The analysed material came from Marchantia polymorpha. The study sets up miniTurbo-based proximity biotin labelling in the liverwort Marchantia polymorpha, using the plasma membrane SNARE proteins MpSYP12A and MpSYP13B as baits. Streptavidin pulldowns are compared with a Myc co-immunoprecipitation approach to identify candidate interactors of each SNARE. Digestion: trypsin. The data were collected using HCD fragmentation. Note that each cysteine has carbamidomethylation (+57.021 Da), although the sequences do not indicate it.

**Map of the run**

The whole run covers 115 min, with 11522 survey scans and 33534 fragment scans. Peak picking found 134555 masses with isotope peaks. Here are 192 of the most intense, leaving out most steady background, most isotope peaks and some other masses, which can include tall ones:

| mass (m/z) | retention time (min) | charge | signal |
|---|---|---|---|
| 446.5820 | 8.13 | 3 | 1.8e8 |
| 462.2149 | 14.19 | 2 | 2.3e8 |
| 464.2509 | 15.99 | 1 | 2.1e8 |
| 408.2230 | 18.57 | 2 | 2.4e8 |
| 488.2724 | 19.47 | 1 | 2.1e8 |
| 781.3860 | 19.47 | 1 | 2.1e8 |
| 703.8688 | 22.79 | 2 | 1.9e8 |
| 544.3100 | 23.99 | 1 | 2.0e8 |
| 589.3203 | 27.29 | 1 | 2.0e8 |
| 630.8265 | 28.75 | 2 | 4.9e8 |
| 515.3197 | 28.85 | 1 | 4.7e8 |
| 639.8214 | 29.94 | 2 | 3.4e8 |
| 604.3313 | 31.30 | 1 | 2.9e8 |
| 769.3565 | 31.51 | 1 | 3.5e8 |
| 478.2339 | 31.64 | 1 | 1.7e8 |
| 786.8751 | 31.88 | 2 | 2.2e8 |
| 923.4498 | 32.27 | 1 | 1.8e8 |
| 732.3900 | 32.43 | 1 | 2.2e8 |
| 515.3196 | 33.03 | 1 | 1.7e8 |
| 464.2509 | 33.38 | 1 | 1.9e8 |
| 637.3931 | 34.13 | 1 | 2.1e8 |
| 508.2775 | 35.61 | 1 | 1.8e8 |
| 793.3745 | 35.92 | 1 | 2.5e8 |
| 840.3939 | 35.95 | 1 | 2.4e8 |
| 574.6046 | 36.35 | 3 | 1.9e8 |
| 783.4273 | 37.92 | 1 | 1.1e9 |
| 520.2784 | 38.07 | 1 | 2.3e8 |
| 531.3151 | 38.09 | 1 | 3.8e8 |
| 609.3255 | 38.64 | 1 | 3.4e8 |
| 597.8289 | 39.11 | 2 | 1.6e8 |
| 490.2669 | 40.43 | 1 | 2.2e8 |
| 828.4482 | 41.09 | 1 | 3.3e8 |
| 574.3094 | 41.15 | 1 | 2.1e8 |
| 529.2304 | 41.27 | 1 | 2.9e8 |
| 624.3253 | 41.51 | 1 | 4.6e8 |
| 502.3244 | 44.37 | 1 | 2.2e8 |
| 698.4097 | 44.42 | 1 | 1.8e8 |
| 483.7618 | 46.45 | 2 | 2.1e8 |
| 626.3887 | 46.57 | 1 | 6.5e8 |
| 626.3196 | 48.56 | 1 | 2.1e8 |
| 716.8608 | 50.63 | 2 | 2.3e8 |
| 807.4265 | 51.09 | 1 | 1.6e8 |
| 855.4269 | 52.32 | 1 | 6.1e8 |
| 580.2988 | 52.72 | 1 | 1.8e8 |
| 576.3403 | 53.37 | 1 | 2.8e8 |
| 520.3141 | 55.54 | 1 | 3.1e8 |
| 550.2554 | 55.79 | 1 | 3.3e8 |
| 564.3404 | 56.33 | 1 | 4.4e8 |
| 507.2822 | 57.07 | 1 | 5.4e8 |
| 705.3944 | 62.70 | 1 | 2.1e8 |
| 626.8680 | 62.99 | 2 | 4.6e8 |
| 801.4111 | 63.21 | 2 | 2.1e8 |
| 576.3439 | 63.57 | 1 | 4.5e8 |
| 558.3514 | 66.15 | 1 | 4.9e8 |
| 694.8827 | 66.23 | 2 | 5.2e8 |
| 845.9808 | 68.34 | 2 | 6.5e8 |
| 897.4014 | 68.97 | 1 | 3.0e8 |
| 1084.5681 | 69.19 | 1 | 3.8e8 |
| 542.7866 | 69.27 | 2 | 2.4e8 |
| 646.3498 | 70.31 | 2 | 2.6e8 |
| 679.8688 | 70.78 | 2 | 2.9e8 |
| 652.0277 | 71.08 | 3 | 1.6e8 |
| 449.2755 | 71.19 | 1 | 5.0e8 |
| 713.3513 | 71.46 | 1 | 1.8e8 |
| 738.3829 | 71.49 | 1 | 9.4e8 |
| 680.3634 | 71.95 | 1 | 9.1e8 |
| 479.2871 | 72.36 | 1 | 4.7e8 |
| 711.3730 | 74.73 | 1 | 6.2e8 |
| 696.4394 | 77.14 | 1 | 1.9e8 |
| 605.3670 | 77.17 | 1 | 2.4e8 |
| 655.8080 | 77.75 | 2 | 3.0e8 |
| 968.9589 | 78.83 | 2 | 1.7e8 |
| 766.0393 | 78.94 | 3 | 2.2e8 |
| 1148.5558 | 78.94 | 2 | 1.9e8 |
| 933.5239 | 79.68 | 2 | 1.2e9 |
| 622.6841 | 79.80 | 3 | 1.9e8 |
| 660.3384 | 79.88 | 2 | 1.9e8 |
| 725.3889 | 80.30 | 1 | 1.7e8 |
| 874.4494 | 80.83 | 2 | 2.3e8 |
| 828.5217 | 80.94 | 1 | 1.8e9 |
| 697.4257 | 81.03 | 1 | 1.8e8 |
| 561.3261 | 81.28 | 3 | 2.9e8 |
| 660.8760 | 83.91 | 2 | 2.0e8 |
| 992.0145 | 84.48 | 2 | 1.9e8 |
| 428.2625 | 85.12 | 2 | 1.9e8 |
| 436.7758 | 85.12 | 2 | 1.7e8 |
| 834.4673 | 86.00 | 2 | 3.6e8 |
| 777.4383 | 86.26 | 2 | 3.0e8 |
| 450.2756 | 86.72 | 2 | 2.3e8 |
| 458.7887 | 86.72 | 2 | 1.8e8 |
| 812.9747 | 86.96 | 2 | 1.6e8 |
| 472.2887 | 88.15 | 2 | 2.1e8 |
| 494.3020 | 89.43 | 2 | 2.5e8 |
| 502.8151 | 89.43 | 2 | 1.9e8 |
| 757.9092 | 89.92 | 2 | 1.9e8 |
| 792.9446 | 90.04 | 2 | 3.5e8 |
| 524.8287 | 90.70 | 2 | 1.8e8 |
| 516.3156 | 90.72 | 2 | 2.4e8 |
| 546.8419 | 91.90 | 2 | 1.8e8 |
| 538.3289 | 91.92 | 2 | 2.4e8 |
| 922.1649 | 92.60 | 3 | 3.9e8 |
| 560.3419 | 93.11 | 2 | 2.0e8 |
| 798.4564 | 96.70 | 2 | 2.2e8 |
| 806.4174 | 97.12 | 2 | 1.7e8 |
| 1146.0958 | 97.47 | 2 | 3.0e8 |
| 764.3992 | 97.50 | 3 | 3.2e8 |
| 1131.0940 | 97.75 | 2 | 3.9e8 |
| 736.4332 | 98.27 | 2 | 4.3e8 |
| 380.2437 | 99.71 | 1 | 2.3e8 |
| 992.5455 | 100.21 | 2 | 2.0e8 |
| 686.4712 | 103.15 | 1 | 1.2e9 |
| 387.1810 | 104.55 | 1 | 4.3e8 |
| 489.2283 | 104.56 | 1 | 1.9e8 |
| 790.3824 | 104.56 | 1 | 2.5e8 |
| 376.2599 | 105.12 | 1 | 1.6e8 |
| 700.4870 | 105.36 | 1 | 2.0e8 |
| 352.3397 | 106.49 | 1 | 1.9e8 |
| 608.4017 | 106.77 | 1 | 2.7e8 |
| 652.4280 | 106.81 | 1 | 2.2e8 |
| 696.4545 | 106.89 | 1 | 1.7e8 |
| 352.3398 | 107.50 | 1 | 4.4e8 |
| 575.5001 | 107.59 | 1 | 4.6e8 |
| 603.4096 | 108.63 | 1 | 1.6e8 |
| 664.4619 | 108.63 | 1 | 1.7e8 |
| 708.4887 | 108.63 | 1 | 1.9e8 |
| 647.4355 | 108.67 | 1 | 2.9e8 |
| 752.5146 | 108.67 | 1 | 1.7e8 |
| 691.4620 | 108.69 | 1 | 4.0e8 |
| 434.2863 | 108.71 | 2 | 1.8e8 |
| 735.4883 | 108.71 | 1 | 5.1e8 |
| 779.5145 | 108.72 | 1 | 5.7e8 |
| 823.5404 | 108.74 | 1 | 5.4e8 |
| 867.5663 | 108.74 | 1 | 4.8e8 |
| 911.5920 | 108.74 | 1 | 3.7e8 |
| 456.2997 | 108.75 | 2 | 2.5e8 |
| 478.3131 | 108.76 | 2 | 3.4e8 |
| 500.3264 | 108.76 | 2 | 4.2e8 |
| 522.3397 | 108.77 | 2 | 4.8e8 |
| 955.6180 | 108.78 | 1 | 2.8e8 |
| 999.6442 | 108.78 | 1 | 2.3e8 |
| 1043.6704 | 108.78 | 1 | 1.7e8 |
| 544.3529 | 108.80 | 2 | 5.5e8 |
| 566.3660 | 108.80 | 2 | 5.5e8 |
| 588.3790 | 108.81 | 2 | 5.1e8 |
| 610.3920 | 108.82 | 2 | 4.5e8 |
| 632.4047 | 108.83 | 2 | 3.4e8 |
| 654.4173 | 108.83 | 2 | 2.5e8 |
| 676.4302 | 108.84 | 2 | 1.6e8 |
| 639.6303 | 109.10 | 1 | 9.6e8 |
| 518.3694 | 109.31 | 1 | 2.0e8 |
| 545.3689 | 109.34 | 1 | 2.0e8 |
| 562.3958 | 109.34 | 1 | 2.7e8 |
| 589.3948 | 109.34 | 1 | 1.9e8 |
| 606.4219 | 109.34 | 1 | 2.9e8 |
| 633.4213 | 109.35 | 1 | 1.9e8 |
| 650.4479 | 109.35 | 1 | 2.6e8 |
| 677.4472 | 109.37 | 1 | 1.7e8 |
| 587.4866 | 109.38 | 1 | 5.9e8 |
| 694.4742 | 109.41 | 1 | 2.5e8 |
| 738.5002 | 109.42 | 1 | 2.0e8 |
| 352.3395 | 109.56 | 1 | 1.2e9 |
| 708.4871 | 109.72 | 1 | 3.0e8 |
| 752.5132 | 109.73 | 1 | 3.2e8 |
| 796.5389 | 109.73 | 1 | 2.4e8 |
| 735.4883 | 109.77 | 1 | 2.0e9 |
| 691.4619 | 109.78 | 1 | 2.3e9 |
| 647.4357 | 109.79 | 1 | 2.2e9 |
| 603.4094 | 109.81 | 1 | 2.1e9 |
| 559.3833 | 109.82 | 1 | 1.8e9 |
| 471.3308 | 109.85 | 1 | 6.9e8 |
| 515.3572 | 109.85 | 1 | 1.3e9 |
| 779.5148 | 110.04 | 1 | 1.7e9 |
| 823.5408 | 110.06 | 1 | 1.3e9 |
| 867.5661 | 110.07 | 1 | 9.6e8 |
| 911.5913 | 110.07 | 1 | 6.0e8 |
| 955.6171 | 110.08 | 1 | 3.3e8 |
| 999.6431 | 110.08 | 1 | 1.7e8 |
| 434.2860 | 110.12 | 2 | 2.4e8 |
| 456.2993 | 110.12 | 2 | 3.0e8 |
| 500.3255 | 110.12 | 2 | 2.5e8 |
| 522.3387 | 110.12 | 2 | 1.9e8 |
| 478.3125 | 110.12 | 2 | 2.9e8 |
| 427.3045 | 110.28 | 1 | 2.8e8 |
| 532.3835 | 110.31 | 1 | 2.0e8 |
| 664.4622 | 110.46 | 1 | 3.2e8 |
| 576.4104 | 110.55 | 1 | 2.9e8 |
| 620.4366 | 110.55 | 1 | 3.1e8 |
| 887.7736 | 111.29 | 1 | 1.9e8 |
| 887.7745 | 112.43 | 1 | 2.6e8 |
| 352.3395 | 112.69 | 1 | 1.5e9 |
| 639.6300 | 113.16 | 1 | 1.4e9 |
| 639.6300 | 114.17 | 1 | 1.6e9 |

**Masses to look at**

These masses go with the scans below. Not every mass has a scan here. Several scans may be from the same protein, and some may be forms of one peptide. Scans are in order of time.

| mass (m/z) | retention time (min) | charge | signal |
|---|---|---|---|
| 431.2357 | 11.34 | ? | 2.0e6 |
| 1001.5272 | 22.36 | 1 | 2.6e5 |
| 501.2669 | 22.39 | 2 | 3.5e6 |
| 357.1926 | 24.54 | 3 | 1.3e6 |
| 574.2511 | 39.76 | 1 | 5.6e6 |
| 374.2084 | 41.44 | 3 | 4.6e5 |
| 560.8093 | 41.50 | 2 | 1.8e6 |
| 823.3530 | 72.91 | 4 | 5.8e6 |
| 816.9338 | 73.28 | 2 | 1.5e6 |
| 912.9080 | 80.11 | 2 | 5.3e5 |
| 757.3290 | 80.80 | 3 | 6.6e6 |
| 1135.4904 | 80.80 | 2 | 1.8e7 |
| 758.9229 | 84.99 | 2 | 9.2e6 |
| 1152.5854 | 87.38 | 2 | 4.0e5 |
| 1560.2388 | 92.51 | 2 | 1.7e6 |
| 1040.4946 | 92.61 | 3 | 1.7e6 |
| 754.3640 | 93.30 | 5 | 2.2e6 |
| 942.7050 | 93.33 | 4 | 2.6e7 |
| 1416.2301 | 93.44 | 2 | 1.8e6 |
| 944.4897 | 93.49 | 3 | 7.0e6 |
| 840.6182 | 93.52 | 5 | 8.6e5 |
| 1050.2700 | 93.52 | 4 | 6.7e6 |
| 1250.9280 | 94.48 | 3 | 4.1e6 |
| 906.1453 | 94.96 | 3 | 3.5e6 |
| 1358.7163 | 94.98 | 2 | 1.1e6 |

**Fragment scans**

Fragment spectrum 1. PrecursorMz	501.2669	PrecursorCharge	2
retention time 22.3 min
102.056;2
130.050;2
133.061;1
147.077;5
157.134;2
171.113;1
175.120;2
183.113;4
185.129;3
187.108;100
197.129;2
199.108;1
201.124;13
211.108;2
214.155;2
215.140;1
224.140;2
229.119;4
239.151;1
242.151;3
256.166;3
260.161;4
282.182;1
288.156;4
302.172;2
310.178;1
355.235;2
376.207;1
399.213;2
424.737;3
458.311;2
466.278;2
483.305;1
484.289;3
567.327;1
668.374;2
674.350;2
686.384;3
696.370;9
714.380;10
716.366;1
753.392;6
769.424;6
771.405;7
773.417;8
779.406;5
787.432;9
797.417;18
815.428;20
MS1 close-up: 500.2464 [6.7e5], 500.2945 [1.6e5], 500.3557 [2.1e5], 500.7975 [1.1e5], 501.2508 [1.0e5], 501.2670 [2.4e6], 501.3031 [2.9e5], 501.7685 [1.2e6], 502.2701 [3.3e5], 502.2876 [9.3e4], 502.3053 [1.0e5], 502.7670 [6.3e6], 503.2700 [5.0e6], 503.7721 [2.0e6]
Peak identities:
mz,ion
187.108,y2 +PA
288.156,y3 +T
674.350,y6 +RTE
773.417,y7 +V
229.119,b2 +EV
484.289,b4 +VR
714.380,b6 +TE
815.428,b7 +T
211.108,b2-H2O
310.178,b3-H2O
466.278,b4-H2O
567.327,b5-H2O
696.370,b6-H2O
797.417,b7-H2O
399.213,b7-H2O++
102.056,a1
201.124,a2
686.384,a6
787.432,a7
171.113,internal-TP-CO
199.108,internal-TP
Rank 1: EVVRTETPA
Posterior probability: 99%
From: F-ATPase gamma subunit (Mp_5g19870, A0AAF6BK76)

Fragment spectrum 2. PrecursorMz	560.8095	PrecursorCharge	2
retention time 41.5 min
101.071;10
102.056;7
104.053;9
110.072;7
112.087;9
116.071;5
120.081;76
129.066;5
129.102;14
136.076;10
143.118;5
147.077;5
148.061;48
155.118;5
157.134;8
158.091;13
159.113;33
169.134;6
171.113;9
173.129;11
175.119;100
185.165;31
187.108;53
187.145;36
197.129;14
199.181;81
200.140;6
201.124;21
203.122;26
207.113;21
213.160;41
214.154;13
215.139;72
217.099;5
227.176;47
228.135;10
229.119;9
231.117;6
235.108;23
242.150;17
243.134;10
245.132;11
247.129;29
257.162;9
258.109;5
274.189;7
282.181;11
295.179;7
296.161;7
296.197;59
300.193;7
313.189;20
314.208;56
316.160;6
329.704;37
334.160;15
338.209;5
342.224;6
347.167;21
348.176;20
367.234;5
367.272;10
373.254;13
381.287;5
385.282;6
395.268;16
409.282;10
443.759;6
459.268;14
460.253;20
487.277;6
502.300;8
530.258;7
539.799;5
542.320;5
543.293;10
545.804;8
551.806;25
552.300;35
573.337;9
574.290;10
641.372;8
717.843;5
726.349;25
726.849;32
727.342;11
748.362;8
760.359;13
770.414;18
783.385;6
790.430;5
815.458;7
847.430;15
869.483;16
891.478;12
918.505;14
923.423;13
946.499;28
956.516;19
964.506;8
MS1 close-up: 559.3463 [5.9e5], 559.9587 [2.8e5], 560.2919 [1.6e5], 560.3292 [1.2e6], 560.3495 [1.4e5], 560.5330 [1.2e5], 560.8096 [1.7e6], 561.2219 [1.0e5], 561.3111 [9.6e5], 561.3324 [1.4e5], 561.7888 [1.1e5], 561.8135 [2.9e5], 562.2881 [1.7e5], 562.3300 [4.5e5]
Peak identities:
mz,ion
175.119,y1 +R
274.189,y2 +V
373.254,y3 +V
502.300,y4 +E
329.704,y5++ +R
443.759,y7++ +VE
487.277,y8++ +S
235.108,b2 +FS
748.362,b6
847.430,b7 +V
946.499,b8 +V
158.091,y1-NH3
257.162,y2-NH3
641.372,y5-NH3
770.414,y6-NH3
869.483,y7-NH3
956.516,y8-NH3
217.099,b2-H2O
207.113,a2
918.505,a8
551.806,prec-H2O++
552.300,prec-NH3++
102.056,immonium E
112.087,immonium R-NH3
120.081,immonium F
Rank 1: FSVEREVVR
Posterior probability: 95%
From: F-ATPase gamma subunit (Mp_5g19870, A0AAF6BK76)

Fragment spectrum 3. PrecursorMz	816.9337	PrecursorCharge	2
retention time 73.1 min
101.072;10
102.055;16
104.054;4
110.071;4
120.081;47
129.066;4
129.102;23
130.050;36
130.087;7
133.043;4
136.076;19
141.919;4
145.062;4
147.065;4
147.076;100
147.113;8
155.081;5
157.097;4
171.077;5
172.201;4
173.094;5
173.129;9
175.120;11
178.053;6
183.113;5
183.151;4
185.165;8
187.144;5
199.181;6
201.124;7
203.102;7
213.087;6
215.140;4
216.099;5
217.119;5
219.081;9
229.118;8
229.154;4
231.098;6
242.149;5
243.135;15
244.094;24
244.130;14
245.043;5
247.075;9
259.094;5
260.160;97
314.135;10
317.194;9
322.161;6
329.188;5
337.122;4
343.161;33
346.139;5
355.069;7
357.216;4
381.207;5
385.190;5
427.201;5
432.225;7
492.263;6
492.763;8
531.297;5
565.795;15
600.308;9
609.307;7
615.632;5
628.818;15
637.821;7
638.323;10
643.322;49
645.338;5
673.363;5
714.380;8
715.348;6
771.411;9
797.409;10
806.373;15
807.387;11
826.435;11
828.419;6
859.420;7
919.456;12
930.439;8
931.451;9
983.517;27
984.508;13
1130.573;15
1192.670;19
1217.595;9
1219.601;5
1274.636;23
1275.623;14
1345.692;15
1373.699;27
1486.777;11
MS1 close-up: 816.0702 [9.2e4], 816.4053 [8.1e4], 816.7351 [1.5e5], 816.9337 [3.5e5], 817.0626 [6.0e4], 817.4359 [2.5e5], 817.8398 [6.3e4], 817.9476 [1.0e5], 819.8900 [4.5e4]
Peak identities:
mz,ion
147.076,y1 +Q
260.160,y2 +L
229.118,b2 +EV
714.380,b6
983.517,b9 +TPA
492.263,b9++
1130.573,b10 +F
565.795,b10++
1217.595,b11 +S
609.307,b11++
1274.636,b12 +G
637.821,b12++
1373.699,b13 +V
1486.777,b14 +L
129.066,y1-H2O
130.050,y1-NH3
242.149,y2-H2O
243.135,y2-NH3
797.409,b7-H2O
600.308,b11-H2O++
628.818,b12-H2O++
102.055,a1
201.124,a2
129.102,internal-GV-CO
145.062,internal-SG
157.097,internal-GV
203.102,internal-TE-CO
213.087,internal-TE-H2O
231.098,internal-TE
244.130,internal-SGV
101.072,immonium Q
120.081,immonium F
638.323,b12++ isotope
Rank 1: EVVRTETPAFSGVLQ
Posterior probability: 85%
Could also be: VEVRTETPAFSGVLQ, 10%
The peaks leave doubt about the order of one residue pair.
From: F-ATPase gamma subunit (Mp_5g19870, A0AAF6BK76)

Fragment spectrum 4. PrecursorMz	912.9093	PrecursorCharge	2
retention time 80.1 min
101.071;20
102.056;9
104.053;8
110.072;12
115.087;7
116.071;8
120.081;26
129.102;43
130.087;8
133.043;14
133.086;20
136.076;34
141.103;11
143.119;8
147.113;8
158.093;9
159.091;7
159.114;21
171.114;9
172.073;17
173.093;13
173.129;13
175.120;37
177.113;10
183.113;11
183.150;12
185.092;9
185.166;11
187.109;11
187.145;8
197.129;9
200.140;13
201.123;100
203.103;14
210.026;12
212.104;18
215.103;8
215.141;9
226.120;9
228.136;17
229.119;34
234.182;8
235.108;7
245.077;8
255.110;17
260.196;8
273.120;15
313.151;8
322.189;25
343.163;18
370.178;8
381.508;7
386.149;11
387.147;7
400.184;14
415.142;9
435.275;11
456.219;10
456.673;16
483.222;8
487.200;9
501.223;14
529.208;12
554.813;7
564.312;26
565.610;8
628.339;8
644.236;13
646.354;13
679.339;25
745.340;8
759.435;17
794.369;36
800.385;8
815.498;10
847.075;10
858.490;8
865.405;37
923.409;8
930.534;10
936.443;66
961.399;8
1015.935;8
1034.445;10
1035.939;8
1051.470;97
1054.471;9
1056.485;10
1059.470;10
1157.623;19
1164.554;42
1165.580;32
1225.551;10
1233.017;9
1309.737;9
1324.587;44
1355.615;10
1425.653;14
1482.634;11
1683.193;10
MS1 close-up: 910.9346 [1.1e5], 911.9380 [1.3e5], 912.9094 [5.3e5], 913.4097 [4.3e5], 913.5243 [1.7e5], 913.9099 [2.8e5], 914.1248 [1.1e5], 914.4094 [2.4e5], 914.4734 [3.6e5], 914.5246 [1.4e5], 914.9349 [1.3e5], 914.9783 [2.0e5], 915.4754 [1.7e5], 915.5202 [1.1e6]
Peak identities:
mz,ion
175.120,y1 +R
322.189,y2 +F
435.275,y3 +L
564.312,y4 +E
679.339,y5 +D
794.369,y6 +D
865.405,y7 +A
936.443,y8 +A
1051.470,y9 +D
1164.554,y10 +L
1324.587,y11 +C
1425.653,y12 +T
1482.634,y13 +G
229.119,b2 +DI
343.163,b3 +N
400.184,b4 +G
501.223,b5 +T
158.093,y1-NH3
1034.445,y9-NH3
483.222,b5-H2O
644.236,b6-NH3
201.123,a2
172.073,internal-NG
200.140,internal-IN-CO
228.136,internal-IN
245.077,internal-DE
255.110,internal-NGT-H2O
273.120,internal-NGT
102.056,immonium E
120.081,immonium F
133.043,immonium C(cam)
Rank 1: DINGTCLDAADDELFR
Posterior probability: 99%
From: F-ATPase gamma subunit (Mp_5g19870, A0AAF6BK76)

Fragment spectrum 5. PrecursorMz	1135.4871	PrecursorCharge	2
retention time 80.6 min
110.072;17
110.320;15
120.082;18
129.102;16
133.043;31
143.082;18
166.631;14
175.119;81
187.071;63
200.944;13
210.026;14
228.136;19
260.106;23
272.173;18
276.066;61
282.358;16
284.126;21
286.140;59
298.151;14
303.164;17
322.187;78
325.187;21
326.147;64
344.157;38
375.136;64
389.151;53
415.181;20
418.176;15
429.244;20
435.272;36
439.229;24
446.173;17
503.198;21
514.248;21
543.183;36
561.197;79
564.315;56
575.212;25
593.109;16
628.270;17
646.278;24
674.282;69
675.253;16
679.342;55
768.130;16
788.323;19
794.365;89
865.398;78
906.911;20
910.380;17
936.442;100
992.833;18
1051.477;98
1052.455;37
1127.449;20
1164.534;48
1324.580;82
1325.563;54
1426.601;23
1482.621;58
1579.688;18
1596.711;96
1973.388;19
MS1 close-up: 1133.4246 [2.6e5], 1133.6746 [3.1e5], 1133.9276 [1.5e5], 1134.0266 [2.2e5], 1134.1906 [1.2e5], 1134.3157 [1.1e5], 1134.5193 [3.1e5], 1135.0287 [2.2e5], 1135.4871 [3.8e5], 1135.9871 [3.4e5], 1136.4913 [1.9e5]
Compared with scan 4, the neutral mass is about 445.16 Da heavier. The peaks in common include scan 4's y3, y4, y5, y6, y7, y8, y9 and y11. Moved by the same mass: that scan's b2 to 674.282 (b6 here), b3 to 788.323 (b7 here).
Peak identities:
mz,ion
175.119,y1 +R
322.187,y2 +F
435.272,y3 +L
564.315,y4 +E
679.342,y5 +D
794.365,y6 +D
865.398,y7 +A
936.442,y8 +A
1051.477,y9 +D
1324.580,y11 +CL
1596.711,y14 +NGT
187.071,b2 +GE
286.140,b3 +V
446.173,b4 +C
561.197,b5 +D
674.282,b6 +I
788.323,b7 +N
543.183,b5-H2O
418.176,a4
143.082,internal-AA
228.136,internal-IN
260.106,internal-VC
276.066,internal-CD
375.136,internal-VCD
389.151,internal-EVC
120.082,immonium F
133.043,immonium C(cam)
Rank 1: GEVCDINGTCLDAADDELFR
Posterior probability: 99%
From: F-ATPase gamma subunit (Mp_5g19870, A0AAF6BK76)

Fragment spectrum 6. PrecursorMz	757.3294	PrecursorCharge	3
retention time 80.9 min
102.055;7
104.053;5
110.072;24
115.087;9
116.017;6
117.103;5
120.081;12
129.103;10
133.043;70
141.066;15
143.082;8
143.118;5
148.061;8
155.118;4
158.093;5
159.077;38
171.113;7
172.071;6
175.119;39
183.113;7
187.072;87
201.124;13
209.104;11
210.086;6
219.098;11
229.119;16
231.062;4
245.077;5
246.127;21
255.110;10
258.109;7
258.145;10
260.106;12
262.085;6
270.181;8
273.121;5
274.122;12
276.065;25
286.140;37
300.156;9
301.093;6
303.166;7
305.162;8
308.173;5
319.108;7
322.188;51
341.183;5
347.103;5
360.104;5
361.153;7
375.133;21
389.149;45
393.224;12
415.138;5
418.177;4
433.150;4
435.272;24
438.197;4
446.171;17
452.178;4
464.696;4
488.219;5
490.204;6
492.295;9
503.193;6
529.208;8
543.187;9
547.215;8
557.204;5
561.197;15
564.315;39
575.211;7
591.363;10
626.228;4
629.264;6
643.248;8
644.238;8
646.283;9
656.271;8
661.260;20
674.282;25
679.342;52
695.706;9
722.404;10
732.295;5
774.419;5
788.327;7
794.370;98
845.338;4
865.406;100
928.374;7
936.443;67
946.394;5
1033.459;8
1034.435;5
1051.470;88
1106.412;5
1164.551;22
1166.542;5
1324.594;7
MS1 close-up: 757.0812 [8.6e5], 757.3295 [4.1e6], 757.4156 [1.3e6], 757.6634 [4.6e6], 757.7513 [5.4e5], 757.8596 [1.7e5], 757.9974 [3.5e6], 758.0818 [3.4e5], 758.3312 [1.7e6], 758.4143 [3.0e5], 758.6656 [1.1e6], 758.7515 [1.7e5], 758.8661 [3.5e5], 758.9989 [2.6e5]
Same neutral mass as scan 5, in a different charge state and at about the same time. Recurring here: that scan's y3, y4, y5, y6, y7, y8, y9 and y11.
Peak identities:
mz,ion
175.119,y1 +R
322.188,y2 +F
435.272,y3 +L
564.315,y4 +E
679.342,y5 +D
794.370,y6 +D
865.406,y7 +A
936.443,y8 +A
1051.470,y9 +D
1164.551,y10 +L
1324.594,y11 +C
187.072,b2 +GE
286.140,b3 +V
446.171,b4 +C
561.197,b5 +D
674.282,b6 +I
788.327,b7 +N
946.394,b9 +GT
158.093,y1-NH3
305.162,y2-NH3
1033.459,y9-H2O
1034.435,y9-NH3
543.187,b5-H2O
656.271,b6-H2O
159.077,a2
258.145,a3
418.177,a4
646.283,a6
115.087,internal-AA-CO
143.082,internal-AA
172.071,internal-NG
201.124,internal-EV-CO
229.119,internal-EV
231.062,internal-DD
245.077,internal-DE
246.127,internal-CL-CO
255.110,internal-NGT-H2O
258.109,internal-DAA
260.106,internal-VC
262.085,internal-TC
273.121,internal-NGT
274.122,internal-CL
276.065,internal-CD
300.156,internal-LDA
319.108,internal-GTC
360.104,internal-DDE
375.133,internal-VCD
389.149,internal-EVC
433.150,internal-NGTC
488.219,internal-VCDI
503.193,internal-CDIN
102.055,immonium E
120.081,immonium F
133.043,immonium C(cam)
Rank 1: GEVCDINGTCLDAADDELFR
Posterior probability: 99%
From: F-ATPase gamma subunit (Mp_5g19870, A0AAF6BK76)

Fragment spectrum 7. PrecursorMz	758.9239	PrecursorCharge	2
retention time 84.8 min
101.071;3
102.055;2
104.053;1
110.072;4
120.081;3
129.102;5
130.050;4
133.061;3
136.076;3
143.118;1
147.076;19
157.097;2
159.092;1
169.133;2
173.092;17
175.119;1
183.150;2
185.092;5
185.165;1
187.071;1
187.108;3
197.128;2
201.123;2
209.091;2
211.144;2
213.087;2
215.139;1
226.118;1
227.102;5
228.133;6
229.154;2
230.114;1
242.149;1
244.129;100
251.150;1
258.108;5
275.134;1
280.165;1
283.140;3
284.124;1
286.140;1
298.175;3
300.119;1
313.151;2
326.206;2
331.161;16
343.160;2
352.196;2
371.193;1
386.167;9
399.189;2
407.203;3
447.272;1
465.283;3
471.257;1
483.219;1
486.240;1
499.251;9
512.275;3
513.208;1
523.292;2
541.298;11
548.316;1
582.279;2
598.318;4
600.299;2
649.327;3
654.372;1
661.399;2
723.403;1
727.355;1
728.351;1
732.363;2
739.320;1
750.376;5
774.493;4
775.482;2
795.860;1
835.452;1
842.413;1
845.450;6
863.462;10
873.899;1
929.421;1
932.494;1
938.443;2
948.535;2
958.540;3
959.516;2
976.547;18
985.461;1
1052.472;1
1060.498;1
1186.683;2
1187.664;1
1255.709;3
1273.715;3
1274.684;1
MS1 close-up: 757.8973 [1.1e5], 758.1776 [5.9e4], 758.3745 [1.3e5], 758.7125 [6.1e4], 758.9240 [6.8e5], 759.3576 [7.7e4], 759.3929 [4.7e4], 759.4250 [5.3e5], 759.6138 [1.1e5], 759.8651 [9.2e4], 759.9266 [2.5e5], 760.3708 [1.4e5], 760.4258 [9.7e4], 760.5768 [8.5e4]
Peak identities:
mz,ion
147.076,y1 +Q
244.129,y2 +P
331.161,y3 +S
541.298,y5 +PL
300.119,b3 +SDP
399.189,b4 +V
512.275,b5 +I
649.327,b6 +H
750.376,b7 +T
863.462,b8 +L
976.547,b9 +L
1186.683,b11 +PL
1273.715,b12 +S
130.050,y1-NH3
226.118,y2-H2O
227.102,y2-NH3
313.151,y3-H2O
523.292,y5-H2O
732.363,b7-H2O
845.450,b8-H2O
958.540,b9-H2O
1255.709,b12-H2O
371.193,a4
157.097,internal-SP-CO
169.133,internal-PV-CO
183.150,internal-LP-CO
185.092,internal-SP
197.128,internal-PV
201.123,internal-LS
211.144,internal-LP
213.087,internal-DP
215.139,internal-TL
251.150,internal-IH
280.165,internal-PLS-H2O
298.175,internal-PLS
352.196,internal-IHT
447.272,internal-PVIH
465.283,internal-IHTL
548.316,internal-PVIHT
661.399,internal-PVIHTL
101.071,immonium Q
110.072,immonium H
Rank 1: SDPVIHTLLPLSPQ
Posterior probability: 99%
From: F-ATPase gamma subunit (Mp_5g19870, A0AAF6BK76)

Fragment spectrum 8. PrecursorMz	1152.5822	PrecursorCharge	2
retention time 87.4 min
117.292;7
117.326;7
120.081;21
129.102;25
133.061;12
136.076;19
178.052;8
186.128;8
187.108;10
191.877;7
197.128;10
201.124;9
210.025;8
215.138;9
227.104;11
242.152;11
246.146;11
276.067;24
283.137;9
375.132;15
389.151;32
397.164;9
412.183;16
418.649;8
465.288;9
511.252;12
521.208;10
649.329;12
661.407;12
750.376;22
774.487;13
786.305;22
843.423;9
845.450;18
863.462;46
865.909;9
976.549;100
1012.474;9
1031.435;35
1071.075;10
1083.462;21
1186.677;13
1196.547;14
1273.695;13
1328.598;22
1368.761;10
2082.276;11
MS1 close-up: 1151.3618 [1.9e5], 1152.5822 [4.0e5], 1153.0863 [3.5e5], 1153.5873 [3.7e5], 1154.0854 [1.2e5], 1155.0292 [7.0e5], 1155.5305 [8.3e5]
Relative to scan 7, the neutral mass is about 787.32 Da heavier. Shared peaks include that scan's b6, b7, b8, b9, b11 and b12. Shifted by that mass: that scan's y2 to 1031.435 (y9 here), y5 to 1328.598 (y12 here).
Peak identities:
mz,ion
133.061,y1 +N
246.146,y2 +I
521.208,y4 +CD
1031.435,y9
1328.598,y12 +PLS
649.329,b6
750.376,b7 +T
863.462,b8 +L
976.549,b9 +L
1186.677,b11 +PL
1273.695,b12 +S
845.450,b8-H2O
197.128,internal-PV
201.124,internal-LS
215.138,internal-TL
276.067,internal-CD
283.137,internal-PQG
375.132,internal-VCD
389.151,internal-EVC
412.183,internal-PQGE
511.252,internal-PQGEV
Rank 1: SDPVIHTLLPLSPQGEVCDIN
Posterior probability: 90%
From: F-ATPase gamma subunit (Mp_5g19870, A0AAF6BK76)

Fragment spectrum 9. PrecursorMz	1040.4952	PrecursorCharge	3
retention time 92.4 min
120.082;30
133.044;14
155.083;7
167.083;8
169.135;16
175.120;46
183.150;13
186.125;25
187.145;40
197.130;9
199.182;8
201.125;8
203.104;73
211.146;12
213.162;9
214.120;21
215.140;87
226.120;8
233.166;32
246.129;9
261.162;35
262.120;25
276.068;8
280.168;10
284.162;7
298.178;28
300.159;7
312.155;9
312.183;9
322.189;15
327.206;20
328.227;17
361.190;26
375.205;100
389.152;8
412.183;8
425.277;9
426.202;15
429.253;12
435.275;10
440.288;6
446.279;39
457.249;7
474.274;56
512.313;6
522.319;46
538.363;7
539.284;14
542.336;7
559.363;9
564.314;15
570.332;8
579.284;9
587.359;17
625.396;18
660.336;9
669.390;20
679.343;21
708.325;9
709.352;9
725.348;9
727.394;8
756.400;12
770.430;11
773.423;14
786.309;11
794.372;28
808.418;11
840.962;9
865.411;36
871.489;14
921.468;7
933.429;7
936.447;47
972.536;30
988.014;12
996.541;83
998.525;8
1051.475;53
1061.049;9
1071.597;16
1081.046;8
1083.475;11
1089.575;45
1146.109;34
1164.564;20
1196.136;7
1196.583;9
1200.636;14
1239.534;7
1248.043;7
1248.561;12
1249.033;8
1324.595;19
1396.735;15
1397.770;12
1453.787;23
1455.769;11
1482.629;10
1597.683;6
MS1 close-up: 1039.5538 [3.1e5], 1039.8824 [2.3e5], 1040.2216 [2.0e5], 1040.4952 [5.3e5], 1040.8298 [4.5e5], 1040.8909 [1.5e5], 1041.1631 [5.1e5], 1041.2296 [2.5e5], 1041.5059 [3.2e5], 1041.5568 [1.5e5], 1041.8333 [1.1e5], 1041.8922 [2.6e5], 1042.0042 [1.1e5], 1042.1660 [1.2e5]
Against scan 6, the neutral mass is about 849.50 Da heavier. The peaks in common include that scan's y4, y5, y6, y7, y8, y9, y10 and y11.
Peak identities:
mz,ion
175.120,y1 +R
322.189,y2 +F
435.275,y3 +L
564.314,y4 +E
679.343,y5 +D
794.372,y6 +D
865.411,y7 +A
936.447,y8 +A
1051.475,y9 +D
1164.564,y10 +L
1324.595,y11 +C
1248.043,y22++
215.140,b2 +TL
328.227,b3 +L
425.277,b4 +P
538.363,b5 +L
625.396,b6 +S
1239.534,y22-NH3++
197.130,b2-H2O
187.145,a2
280.168,internal-PLS-H2O
298.178,internal-PLS
300.159,internal-LDA
389.152,internal-EVC
412.183,internal-PQGE
120.082,immonium F
133.044,immonium C(cam)
Rank 1: TLLPLSPQGEVCDINGTCLDAADDELFR
Posterior probability: 99%
From: F-ATPase gamma subunit (Mp_5g19870, A0AAF6BK76)

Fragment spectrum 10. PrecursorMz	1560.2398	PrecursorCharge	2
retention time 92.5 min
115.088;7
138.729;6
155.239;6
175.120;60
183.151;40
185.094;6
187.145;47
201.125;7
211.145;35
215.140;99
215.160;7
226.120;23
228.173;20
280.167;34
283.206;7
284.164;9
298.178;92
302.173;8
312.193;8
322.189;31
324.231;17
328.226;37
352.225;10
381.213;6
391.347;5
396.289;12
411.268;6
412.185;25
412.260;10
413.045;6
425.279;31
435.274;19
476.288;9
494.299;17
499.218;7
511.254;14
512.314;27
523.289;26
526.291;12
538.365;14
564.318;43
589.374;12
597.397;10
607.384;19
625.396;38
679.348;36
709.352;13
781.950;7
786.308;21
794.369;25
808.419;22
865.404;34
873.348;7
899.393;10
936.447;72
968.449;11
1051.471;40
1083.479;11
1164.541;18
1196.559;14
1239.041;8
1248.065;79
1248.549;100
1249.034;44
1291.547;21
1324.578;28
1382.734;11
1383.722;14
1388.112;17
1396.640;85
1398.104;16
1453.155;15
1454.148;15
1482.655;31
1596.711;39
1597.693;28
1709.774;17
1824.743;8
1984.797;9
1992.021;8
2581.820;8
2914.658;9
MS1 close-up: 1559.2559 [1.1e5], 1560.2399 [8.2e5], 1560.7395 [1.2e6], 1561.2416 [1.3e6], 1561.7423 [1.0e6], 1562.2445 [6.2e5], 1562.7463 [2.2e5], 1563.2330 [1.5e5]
The same neutral mass as scan 9, in a different charge state and at about the same time. Recurring here: that scan's y5, y6, y7, y8, y9, y10, y11 and y22++.
Peak identities:
mz,ion
175.120,y1 +R
322.189,y2 +F
435.274,y3 +L
564.318,y4 +E
679.348,y5 +D
794.369,y6 +D
865.404,y7 +A
936.447,y8 +A
1051.471,y9 +D
1164.541,y10 +L
1324.578,y11 +C
1482.655,y13 +GT
1596.711,y14 +N
1709.774,y15 +I
1248.065,y22++
1291.547,y23++ +S
1396.640,y25++ +PL
1453.155,y26++ +L
215.140,b2 +TL
328.226,b3 +L
425.279,b4 +P
538.365,b5 +L
625.396,b6 +S
1239.041,y22-H2O++
1388.112,y25-NH3++
607.384,b6-H2O
187.145,a2
597.397,a6
183.151,internal-LP-CO
185.094,internal-SP
201.125,internal-LS
211.145,internal-LP
226.120,internal-PQ
280.167,internal-PLS-H2O
298.178,internal-PLS
324.231,internal-LLP
412.185,internal-PQGE
511.254,internal-PQGEV
523.289,internal-PLSPQ
Rank 1: TLLPLSPQGEVCDINGTCLDAADDELFR
Posterior probability: 99%
From: F-ATPase gamma subunit (Mp_5g19870, A0AAF6BK76)

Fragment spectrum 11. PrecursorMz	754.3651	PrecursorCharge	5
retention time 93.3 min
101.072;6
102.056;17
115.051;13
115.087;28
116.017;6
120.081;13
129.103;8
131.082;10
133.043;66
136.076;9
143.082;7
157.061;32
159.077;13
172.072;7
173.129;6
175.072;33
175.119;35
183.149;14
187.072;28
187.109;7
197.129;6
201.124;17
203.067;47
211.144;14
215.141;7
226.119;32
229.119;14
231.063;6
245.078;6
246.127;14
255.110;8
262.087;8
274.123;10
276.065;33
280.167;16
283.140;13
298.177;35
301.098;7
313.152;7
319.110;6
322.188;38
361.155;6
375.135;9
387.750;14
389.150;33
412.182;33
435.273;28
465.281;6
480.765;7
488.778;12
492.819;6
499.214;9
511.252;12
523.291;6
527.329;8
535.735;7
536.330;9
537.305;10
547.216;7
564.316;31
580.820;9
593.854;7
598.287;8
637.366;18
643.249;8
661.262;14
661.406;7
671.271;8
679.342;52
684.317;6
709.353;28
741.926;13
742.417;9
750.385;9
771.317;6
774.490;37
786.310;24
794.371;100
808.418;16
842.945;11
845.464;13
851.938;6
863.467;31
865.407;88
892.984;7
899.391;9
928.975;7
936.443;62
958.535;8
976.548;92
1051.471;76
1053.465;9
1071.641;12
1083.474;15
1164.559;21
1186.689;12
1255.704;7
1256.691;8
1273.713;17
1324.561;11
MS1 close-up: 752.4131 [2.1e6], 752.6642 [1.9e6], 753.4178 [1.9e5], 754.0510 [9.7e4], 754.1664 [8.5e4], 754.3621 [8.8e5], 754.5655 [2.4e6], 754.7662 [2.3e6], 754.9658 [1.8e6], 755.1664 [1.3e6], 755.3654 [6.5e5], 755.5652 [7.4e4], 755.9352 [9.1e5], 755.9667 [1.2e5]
Against scan 10, the neutral mass is about 648.32 Da heavier. The peaks in common include that scan's y3, y4, y5, y6, y7, y8, y9 and y10. Shifted by that mass: that scan's b2 to 863.467 (b8 here), b3 to 976.548 (b9 here), b5 to 1186.689 (b11 here), b6 to 1273.713 (b12 here).
Peak identities:
mz,ion
175.119,y1 +R
322.188,y2 +F
435.273,y3 +L
564.316,y4 +E
679.342,y5 +D
794.371,y6 +D
865.407,y7 +A
936.443,y8 +A
1051.471,y9 +D
1164.559,y10 +L
203.067,b2 +SD
750.385,b7
863.467,b8 +L
976.548,b9 +L
488.778,b9++
537.305,b10++ +P
1186.689,b11 +L
1273.713,b12 +S
637.366,b12++
842.945,b16++
958.535,b9-H2O
1255.704,b12-H2O
175.072,a2
115.087,internal-AA-CO
131.082,internal-GT-CO
143.082,internal-AA
159.077,internal-GT
172.072,internal-NG
173.129,internal-LS-CO
183.149,internal-LP-CO
187.072,internal-GE
197.129,internal-PV
201.124,internal-LS
211.144,internal-LP
215.141,internal-TL
226.119,internal-PQ
229.119,internal-EV
231.063,internal-DD
245.078,internal-DE
246.127,internal-CL-CO
262.087,internal-TC
274.123,internal-CL
276.065,internal-CD
280.167,internal-PLS-H2O
283.140,internal-PQG
298.177,internal-PLS
301.098,internal-GTC-H2O
313.152,internal-SPQ
319.110,internal-GTC
375.135,internal-VCD
389.150,internal-EVC
412.182,internal-PQGE
465.281,internal-IHTL
511.252,internal-PQGEV
523.291,internal-PLSPQ
661.406,internal-PVIHTL
101.072,immonium Q
102.056,immonium E
120.081,immonium F
133.043,immonium C(cam)
Rank 1: SDPVIHTLLPLSPQGEVCDINGTCLDAADDELFR
Posterior probability: 99%
From: F-ATPase gamma subunit (Mp_5g19870, A0AAF6BK76)

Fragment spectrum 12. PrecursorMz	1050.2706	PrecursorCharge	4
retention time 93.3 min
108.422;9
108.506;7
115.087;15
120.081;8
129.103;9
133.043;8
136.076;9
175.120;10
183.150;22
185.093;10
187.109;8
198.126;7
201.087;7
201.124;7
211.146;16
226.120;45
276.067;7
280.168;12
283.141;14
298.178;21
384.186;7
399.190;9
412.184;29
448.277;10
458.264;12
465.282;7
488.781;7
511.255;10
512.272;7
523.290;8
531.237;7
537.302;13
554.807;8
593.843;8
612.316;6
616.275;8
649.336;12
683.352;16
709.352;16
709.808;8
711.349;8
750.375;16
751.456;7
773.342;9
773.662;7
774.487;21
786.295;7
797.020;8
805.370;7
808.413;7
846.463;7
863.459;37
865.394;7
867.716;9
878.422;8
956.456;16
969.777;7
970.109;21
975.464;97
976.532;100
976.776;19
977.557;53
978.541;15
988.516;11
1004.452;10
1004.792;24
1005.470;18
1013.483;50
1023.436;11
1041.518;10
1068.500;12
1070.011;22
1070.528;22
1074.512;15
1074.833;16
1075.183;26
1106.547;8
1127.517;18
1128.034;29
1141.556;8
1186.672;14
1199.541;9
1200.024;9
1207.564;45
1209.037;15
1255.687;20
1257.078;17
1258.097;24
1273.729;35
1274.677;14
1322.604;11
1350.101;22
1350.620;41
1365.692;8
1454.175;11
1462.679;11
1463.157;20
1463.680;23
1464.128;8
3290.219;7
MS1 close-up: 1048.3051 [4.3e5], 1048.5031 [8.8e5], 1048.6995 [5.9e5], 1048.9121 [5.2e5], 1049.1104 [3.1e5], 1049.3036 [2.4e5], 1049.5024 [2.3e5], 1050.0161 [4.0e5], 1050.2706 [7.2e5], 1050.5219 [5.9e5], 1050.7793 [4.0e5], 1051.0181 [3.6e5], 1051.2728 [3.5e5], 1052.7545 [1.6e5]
Peak identities:
mz,ion
448.277,y4
751.456,y6 +FR
554.807,y9++ +DEL
612.316,y10++ +D
1365.692,y12 +AA
683.352,y12++
956.456,y17++
1013.483,y18++ +N
1070.011,y19++ +I
1127.517,y20++ +D
1207.564,y21++ +C
805.370,y21+++
1257.078,y22++ +V
1350.101,y24++ +GE
1462.679,y26++ +PQ
975.464,y26+++
1004.452,y27+++ +S
1074.512,y29+++ +PL
399.190,b4
512.272,b5 +I
649.336,b6 +H
750.375,b7 +T
863.459,b8 +L
976.532,b9 +L
488.781,b9++
537.302,b10++ +P
1186.672,b11 +L
593.843,b11++
1273.729,b12 +S
129.103,y1-H2O
1463.680,y13-NH3
1454.175,y26-NH3++
1255.687,b12-H2O
183.150,internal-LP-CO
185.093,internal-SP
201.124,internal-LS
211.146,internal-LP
226.120,internal-PQ
276.067,internal-CD
280.168,internal-PLS-H2O
283.141,internal-PQG
298.178,internal-PLS
412.184,internal-PQGE
465.282,internal-IHTL
523.290,internal-PLSPQ
120.081,immonium F
133.043,immonium C(cam)
1004.792,y27+++ isotope
Rank 1: SDPVIHTLLPLSPQGEVCDINGTCLDAADDELFRLSTK as its M+1 isotope
Posterior probability: 98%
From: F-ATPase gamma subunit (Mp_5g19870, A0AAF6BK76)

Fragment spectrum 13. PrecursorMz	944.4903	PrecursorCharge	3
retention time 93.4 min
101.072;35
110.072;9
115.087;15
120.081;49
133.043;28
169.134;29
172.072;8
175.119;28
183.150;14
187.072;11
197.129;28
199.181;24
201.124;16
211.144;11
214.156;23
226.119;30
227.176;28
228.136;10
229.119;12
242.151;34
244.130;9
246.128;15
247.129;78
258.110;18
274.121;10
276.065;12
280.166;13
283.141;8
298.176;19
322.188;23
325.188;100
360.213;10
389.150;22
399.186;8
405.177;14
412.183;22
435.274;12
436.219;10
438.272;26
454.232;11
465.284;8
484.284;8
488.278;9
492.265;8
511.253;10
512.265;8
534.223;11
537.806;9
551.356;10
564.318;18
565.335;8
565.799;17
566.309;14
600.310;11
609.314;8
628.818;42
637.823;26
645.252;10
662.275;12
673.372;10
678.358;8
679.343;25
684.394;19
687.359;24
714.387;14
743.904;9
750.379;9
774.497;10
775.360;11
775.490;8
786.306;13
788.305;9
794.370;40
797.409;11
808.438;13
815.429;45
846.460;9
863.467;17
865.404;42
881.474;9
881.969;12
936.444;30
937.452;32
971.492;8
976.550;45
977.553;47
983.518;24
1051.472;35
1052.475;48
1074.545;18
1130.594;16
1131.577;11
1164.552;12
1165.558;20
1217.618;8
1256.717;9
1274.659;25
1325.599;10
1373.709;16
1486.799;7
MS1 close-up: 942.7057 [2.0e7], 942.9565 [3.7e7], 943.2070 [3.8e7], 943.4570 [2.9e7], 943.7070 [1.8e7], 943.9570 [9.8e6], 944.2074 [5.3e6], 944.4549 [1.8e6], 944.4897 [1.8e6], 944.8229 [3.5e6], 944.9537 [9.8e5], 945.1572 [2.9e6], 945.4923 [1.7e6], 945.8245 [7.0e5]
Against scan 3, this peptide measures about 1198.60 Da heavier. Recurring here: that scan's b10, b10++, b11, b11++, b12, b12++, b13 and b14.
Peak identities:
mz,ion
247.129,y2 +LD
360.213,y3 +I
488.278,y4 +Q
684.394,y6 +PV
229.119,b2 +EV
484.284,b4 +VR
714.387,b6 +TE
815.429,b7 +T
983.518,b9 +PA
492.265,b9++
1130.594,b10 +F
565.799,b10++
1217.618,b11 +S
609.314,b11++
1274.659,b12 +G
637.823,b12++
1373.709,b13 +V
687.359,b13++
1486.799,b14 +L
743.904,b14++
881.474,b16++ +QF
1074.545,b19++ +EQE
797.409,b7-H2O
600.310,b11-H2O++
628.818,b12-H2O++
678.358,b13-H2O++
201.124,a2
226.119,internal-SGV-H2O
244.130,internal-SGV
325.188,internal-PVQ
405.177,internal-QFE
438.272,internal-PVQI
454.232,internal-QEPV
534.223,internal-FEQE
551.356,internal-PVQIL
101.072,immonium Q
120.081,immonium F
881.969,b16++ isotope
Rank 1: EVVRTETPAFSGVLQFEQEPVQILD
Posterior probability: 98%
From: F-ATPase gamma subunit (Mp_5g19870, A0AAF6BK76)

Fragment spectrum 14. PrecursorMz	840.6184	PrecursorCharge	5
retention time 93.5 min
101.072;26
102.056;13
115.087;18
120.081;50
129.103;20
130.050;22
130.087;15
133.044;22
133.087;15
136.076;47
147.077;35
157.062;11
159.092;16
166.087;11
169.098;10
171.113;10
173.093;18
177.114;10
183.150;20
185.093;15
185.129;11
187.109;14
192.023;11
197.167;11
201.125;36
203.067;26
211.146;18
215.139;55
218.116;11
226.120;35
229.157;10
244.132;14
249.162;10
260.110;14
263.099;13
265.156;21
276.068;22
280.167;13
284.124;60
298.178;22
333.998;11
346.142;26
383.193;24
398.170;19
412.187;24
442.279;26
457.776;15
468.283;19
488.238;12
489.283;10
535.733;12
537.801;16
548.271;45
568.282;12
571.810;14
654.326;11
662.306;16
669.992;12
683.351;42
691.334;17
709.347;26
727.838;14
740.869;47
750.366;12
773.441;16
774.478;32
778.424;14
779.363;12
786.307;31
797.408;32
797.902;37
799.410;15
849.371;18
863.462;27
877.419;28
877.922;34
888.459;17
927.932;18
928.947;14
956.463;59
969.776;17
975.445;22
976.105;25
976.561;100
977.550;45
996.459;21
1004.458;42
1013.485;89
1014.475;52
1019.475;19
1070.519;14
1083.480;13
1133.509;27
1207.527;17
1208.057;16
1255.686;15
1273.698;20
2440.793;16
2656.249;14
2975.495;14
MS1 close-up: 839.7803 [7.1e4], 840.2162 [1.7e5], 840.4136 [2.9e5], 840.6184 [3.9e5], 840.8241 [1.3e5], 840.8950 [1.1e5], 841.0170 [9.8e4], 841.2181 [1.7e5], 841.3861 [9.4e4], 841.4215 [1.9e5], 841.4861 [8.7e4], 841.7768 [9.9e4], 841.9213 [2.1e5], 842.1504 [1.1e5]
Peak identities:
mz,ion
683.351,y12++
740.869,y13++ +D
797.408,y14++ +L
877.419,y15++ +C
927.932,y16++ +T
956.463,y17++ +G
1013.485,y18++ +N
975.445,y26+++
1004.458,y27+++ +S
203.067,b2 +SD
750.366,b7
863.462,b8 +L
976.561,b9 +L
1273.698,b12 +PLS
778.424,b15++ +PQG
129.103,y1-H2O
130.087,y1-NH3
159.092,y3-H2O++
1255.686,b12-H2O
101.072,immonium Q
102.056,immonium E
120.081,immonium F
133.044,immonium C(cam)
877.922,y15++ isotope
Rank 1: SDPVIHTLLPLSPQGEVCDINGTCLDAADDELFRLSTK as its M+2 isotope
Posterior probability: 85%
Could also be: something else, 15%
From: F-ATPase gamma subunit (Mp_5g19870, A0AAF6BK76)

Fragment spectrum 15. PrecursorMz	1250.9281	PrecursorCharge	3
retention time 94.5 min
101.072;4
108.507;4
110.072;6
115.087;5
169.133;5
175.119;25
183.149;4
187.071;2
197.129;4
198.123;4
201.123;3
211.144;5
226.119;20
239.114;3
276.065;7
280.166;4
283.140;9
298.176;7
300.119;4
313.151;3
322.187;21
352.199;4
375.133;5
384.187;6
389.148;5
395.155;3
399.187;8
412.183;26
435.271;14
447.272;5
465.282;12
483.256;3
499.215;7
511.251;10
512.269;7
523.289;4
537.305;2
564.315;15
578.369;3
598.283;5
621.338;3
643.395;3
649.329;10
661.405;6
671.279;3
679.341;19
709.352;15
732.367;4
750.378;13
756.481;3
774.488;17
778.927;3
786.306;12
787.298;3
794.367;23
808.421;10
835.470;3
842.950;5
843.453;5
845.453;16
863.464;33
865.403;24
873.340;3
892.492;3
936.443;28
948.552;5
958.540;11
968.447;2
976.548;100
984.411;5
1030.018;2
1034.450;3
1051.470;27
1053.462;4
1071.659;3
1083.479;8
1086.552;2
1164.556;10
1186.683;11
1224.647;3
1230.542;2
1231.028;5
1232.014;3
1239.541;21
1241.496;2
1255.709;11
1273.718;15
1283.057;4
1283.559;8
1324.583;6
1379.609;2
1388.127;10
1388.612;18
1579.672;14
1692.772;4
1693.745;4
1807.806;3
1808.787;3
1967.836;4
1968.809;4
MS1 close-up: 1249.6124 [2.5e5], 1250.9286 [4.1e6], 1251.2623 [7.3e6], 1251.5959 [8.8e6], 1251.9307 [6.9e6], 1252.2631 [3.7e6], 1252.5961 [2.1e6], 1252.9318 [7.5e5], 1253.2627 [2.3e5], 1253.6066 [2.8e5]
Relative to scan 11, this peptide measures about 17.03 Da lighter. The peaks in common include scan 11's y3, y4, y5, y6, y7, y8, y9 and y10.
Peak identities:
mz,ion
175.119,y1 +R
322.187,y2 +F
435.271,y3 +L
564.315,y4 +E
679.341,y5 +D
794.367,y6 +D
865.403,y7 +A
936.443,y8 +A
1051.470,y9 +D
1164.556,y10 +L
1324.583,y11 +C
1579.672,y14 +N[Ammonia-loss]GT
984.411,y17++ +CDI
1239.541,y22++
1283.057,y23++ +S
1388.127,y25++ +PL
300.119,b3 +SDP
399.187,b4 +V
512.269,b5 +I
649.329,b6 +H
750.378,b7 +T
863.464,b8 +L
976.548,b9 +L
537.305,b10++ +P
1186.683,b11 +L
1273.718,b12 +S
842.950,b16++
892.492,b17++ +V
1030.018,b19++ +CD
1086.552,b20++ +I
1034.450,y9-NH3
1231.028,y22-NH3++
1379.609,y25-NH3++
732.367,b7-H2O
845.453,b8-H2O
958.540,b9-H2O
1255.709,b12-H2O
621.338,a6
835.470,a8
948.552,a9
169.133,internal-PV-CO
183.149,internal-LP-CO
187.071,internal-GE
197.129,internal-PV
198.123,internal-PQ-CO
201.123,internal-LS
211.144,internal-LP
226.119,internal-PQ
239.114,internal-HT
276.065,internal-CD
280.166,internal-PLS-H2O
283.140,internal-PQG
298.176,internal-PLS
313.151,internal-SPQ
352.199,internal-IHT
375.133,internal-VCD
389.148,internal-EVC
412.183,internal-PQGE
447.272,internal-PVIH
465.282,internal-IHTL
511.251,internal-PQGEV
523.289,internal-PLSPQ
661.405,internal-PVIHTL
671.279,internal-PQGEVC
101.072,immonium Q
110.072,immonium H
843.453,b16++ isotope
1283.559,y23++ isotope
Rank 1: SDPVIHTLLPLSPQGEVCDIN[Ammonia-loss]GTCLDAADDELFR
Posterior probability: 70%
Could also be: something else, 30%
From: F-ATPase gamma subunit (Mp_5g19870, A0AAF6BK76), if the peptide is right

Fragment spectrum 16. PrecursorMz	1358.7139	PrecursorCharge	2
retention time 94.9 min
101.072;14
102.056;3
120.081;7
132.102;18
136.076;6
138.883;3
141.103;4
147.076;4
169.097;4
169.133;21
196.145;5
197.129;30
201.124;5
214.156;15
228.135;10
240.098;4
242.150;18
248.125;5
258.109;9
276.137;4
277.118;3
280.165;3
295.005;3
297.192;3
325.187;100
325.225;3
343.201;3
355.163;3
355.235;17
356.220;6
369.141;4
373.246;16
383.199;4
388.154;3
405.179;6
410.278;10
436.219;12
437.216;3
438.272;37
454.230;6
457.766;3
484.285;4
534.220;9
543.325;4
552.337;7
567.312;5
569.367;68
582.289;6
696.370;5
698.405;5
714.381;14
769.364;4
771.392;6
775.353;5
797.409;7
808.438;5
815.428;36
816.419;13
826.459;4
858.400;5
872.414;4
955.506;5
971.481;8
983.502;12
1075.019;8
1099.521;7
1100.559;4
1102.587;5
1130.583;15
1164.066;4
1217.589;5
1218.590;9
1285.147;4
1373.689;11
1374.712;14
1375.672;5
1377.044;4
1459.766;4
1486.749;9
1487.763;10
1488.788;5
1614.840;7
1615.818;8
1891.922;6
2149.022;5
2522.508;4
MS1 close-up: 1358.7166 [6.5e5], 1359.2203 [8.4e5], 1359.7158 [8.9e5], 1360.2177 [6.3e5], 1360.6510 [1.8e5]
Compared with scan 13, the neutral mass is about 115.04 Da lighter. Shared peaks include that scan's b4, b6, b7, b9, b10 and b13. Moved by the same mass: that scan's y4 to 373.246 (y3 here), y6 to 569.367 (y5 here).
Peak identities:
mz,ion
132.102,y1 +L
373.246,y3 +QI
569.367,y5 +PV
698.405,y6 +E
826.459,y7 +Q
955.506,y8 +E
1102.587,y9 +F
484.285,b4
714.381,b6 +TE
815.428,b7 +T
983.502,b9 +PA
1130.583,b10 +F
1373.689,b13 +SGV
1614.840,b15 +LQ
355.235,y3-H2O
356.220,y3-NH3
552.337,y5-NH3
696.370,b6-H2O
797.409,b7-H2O
1164.066,b21-NH3++
102.056,a1
201.124,a2
325.187,internal-PVQ
355.163,internal-QEP
405.179,internal-QFE
438.272,internal-PVQI
454.230,internal-QEPV
534.220,internal-FEQE
101.072,immonium Q
120.081,immonium F
Rank 1: EVVRTETPAFSGVLQFEQEPVQIL
Posterior probability: 99%
From: F-ATPase gamma subunit (Mp_5g19870, A0AAF6BK76)

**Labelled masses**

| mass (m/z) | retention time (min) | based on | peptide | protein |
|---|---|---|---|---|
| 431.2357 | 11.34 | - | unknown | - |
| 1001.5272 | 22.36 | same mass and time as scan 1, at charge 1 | EVVRTETPA | F-ATPase gamma subunit (A0AAF6BK76) |
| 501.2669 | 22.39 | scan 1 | EVVRTETPA | F-ATPase gamma subunit (A0AAF6BK76) |
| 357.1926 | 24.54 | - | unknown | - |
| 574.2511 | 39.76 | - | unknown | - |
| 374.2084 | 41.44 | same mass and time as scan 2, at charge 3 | FSVEREVVR | F-ATPase gamma subunit (A0AAF6BK76) |
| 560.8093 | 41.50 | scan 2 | FSVEREVVR | F-ATPase gamma subunit (A0AAF6BK76) |
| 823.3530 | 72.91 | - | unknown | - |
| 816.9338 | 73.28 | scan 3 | EVVRTETPAFSGVLQ | F-ATPase gamma subunit (A0AAF6BK76) |
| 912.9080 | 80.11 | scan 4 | DINGTCLDAADDELFR | F-ATPase gamma subunit (A0AAF6BK76) |
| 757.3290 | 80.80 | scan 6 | GEVCDINGTCLDAADDELFR | F-ATPase gamma subunit (A0AAF6BK76) |
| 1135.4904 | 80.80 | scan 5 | GEVCDINGTCLDAADDELFR | F-ATPase gamma subunit (A0AAF6BK76) |
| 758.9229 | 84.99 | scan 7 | SDPVIHTLLPLSPQ | F-ATPase gamma subunit (A0AAF6BK76) |
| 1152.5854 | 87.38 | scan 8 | SDPVIHTLLPLSPQGEVCDIN | F-ATPase gamma subunit (A0AAF6BK76) |
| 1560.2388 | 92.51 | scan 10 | TLLPLSPQGEVCDINGTCLDAADDELFR | F-ATPase gamma subunit (A0AAF6BK76) |
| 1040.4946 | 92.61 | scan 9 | TLLPLSPQGEVCDINGTCLDAADDELFR | F-ATPase gamma subunit (A0AAF6BK76) |
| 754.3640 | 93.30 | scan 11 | SDPVIHTLLPLSPQGEVCDINGTCLDAADDELFR | F-ATPase gamma subunit (A0AAF6BK76) |
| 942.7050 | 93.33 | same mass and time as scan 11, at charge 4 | SDPVIHTLLPLSPQGEVCDINGTCLDAADDELFR | F-ATPase gamma subunit (A0AAF6BK76) |
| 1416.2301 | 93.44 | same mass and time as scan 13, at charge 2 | EVVRTETPAFSGVLQFEQEPVQILD | F-ATPase gamma subunit (A0AAF6BK76) |
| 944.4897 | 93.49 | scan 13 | EVVRTETPAFSGVLQFEQEPVQILD | F-ATPase gamma subunit (A0AAF6BK76) |
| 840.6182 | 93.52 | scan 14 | SDPVIHTLLPLSPQGEVCDINGTCLDAADDELFRLSTK as its M+2 isotope | F-ATPase gamma subunit (A0AAF6BK76) |
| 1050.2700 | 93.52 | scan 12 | SDPVIHTLLPLSPQGEVCDINGTCLDAADDELFRLSTK as its M+1 isotope | F-ATPase gamma subunit (A0AAF6BK76) |
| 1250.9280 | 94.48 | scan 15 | SDPVIHTLLPLSPQGEVCDIN[Ammonia-loss]GTCLDAADDELFR (uncertain) | F-ATPase gamma subunit (A0AAF6BK76), if the peptide is right |
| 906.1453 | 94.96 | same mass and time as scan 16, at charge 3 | EVVRTETPAFSGVLQFEQEPVQIL | F-ATPase gamma subunit (A0AAF6BK76) |
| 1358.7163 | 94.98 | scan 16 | EVVRTETPAFSGVLQFEQEPVQIL | F-ATPase gamma subunit (A0AAF6BK76) |

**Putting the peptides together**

- Scans 1, 2, 3, 4, 5, 6, 7, 8, 9, 10, 11, 12, 13, 14 and 16: 12 peptides of F-ATPase gamma subunit (Mp_5g19870, A0AAF6BK76). These scans cover residues 243-280 and 284-313 of its 384 residues. Scan 15 may belong here too.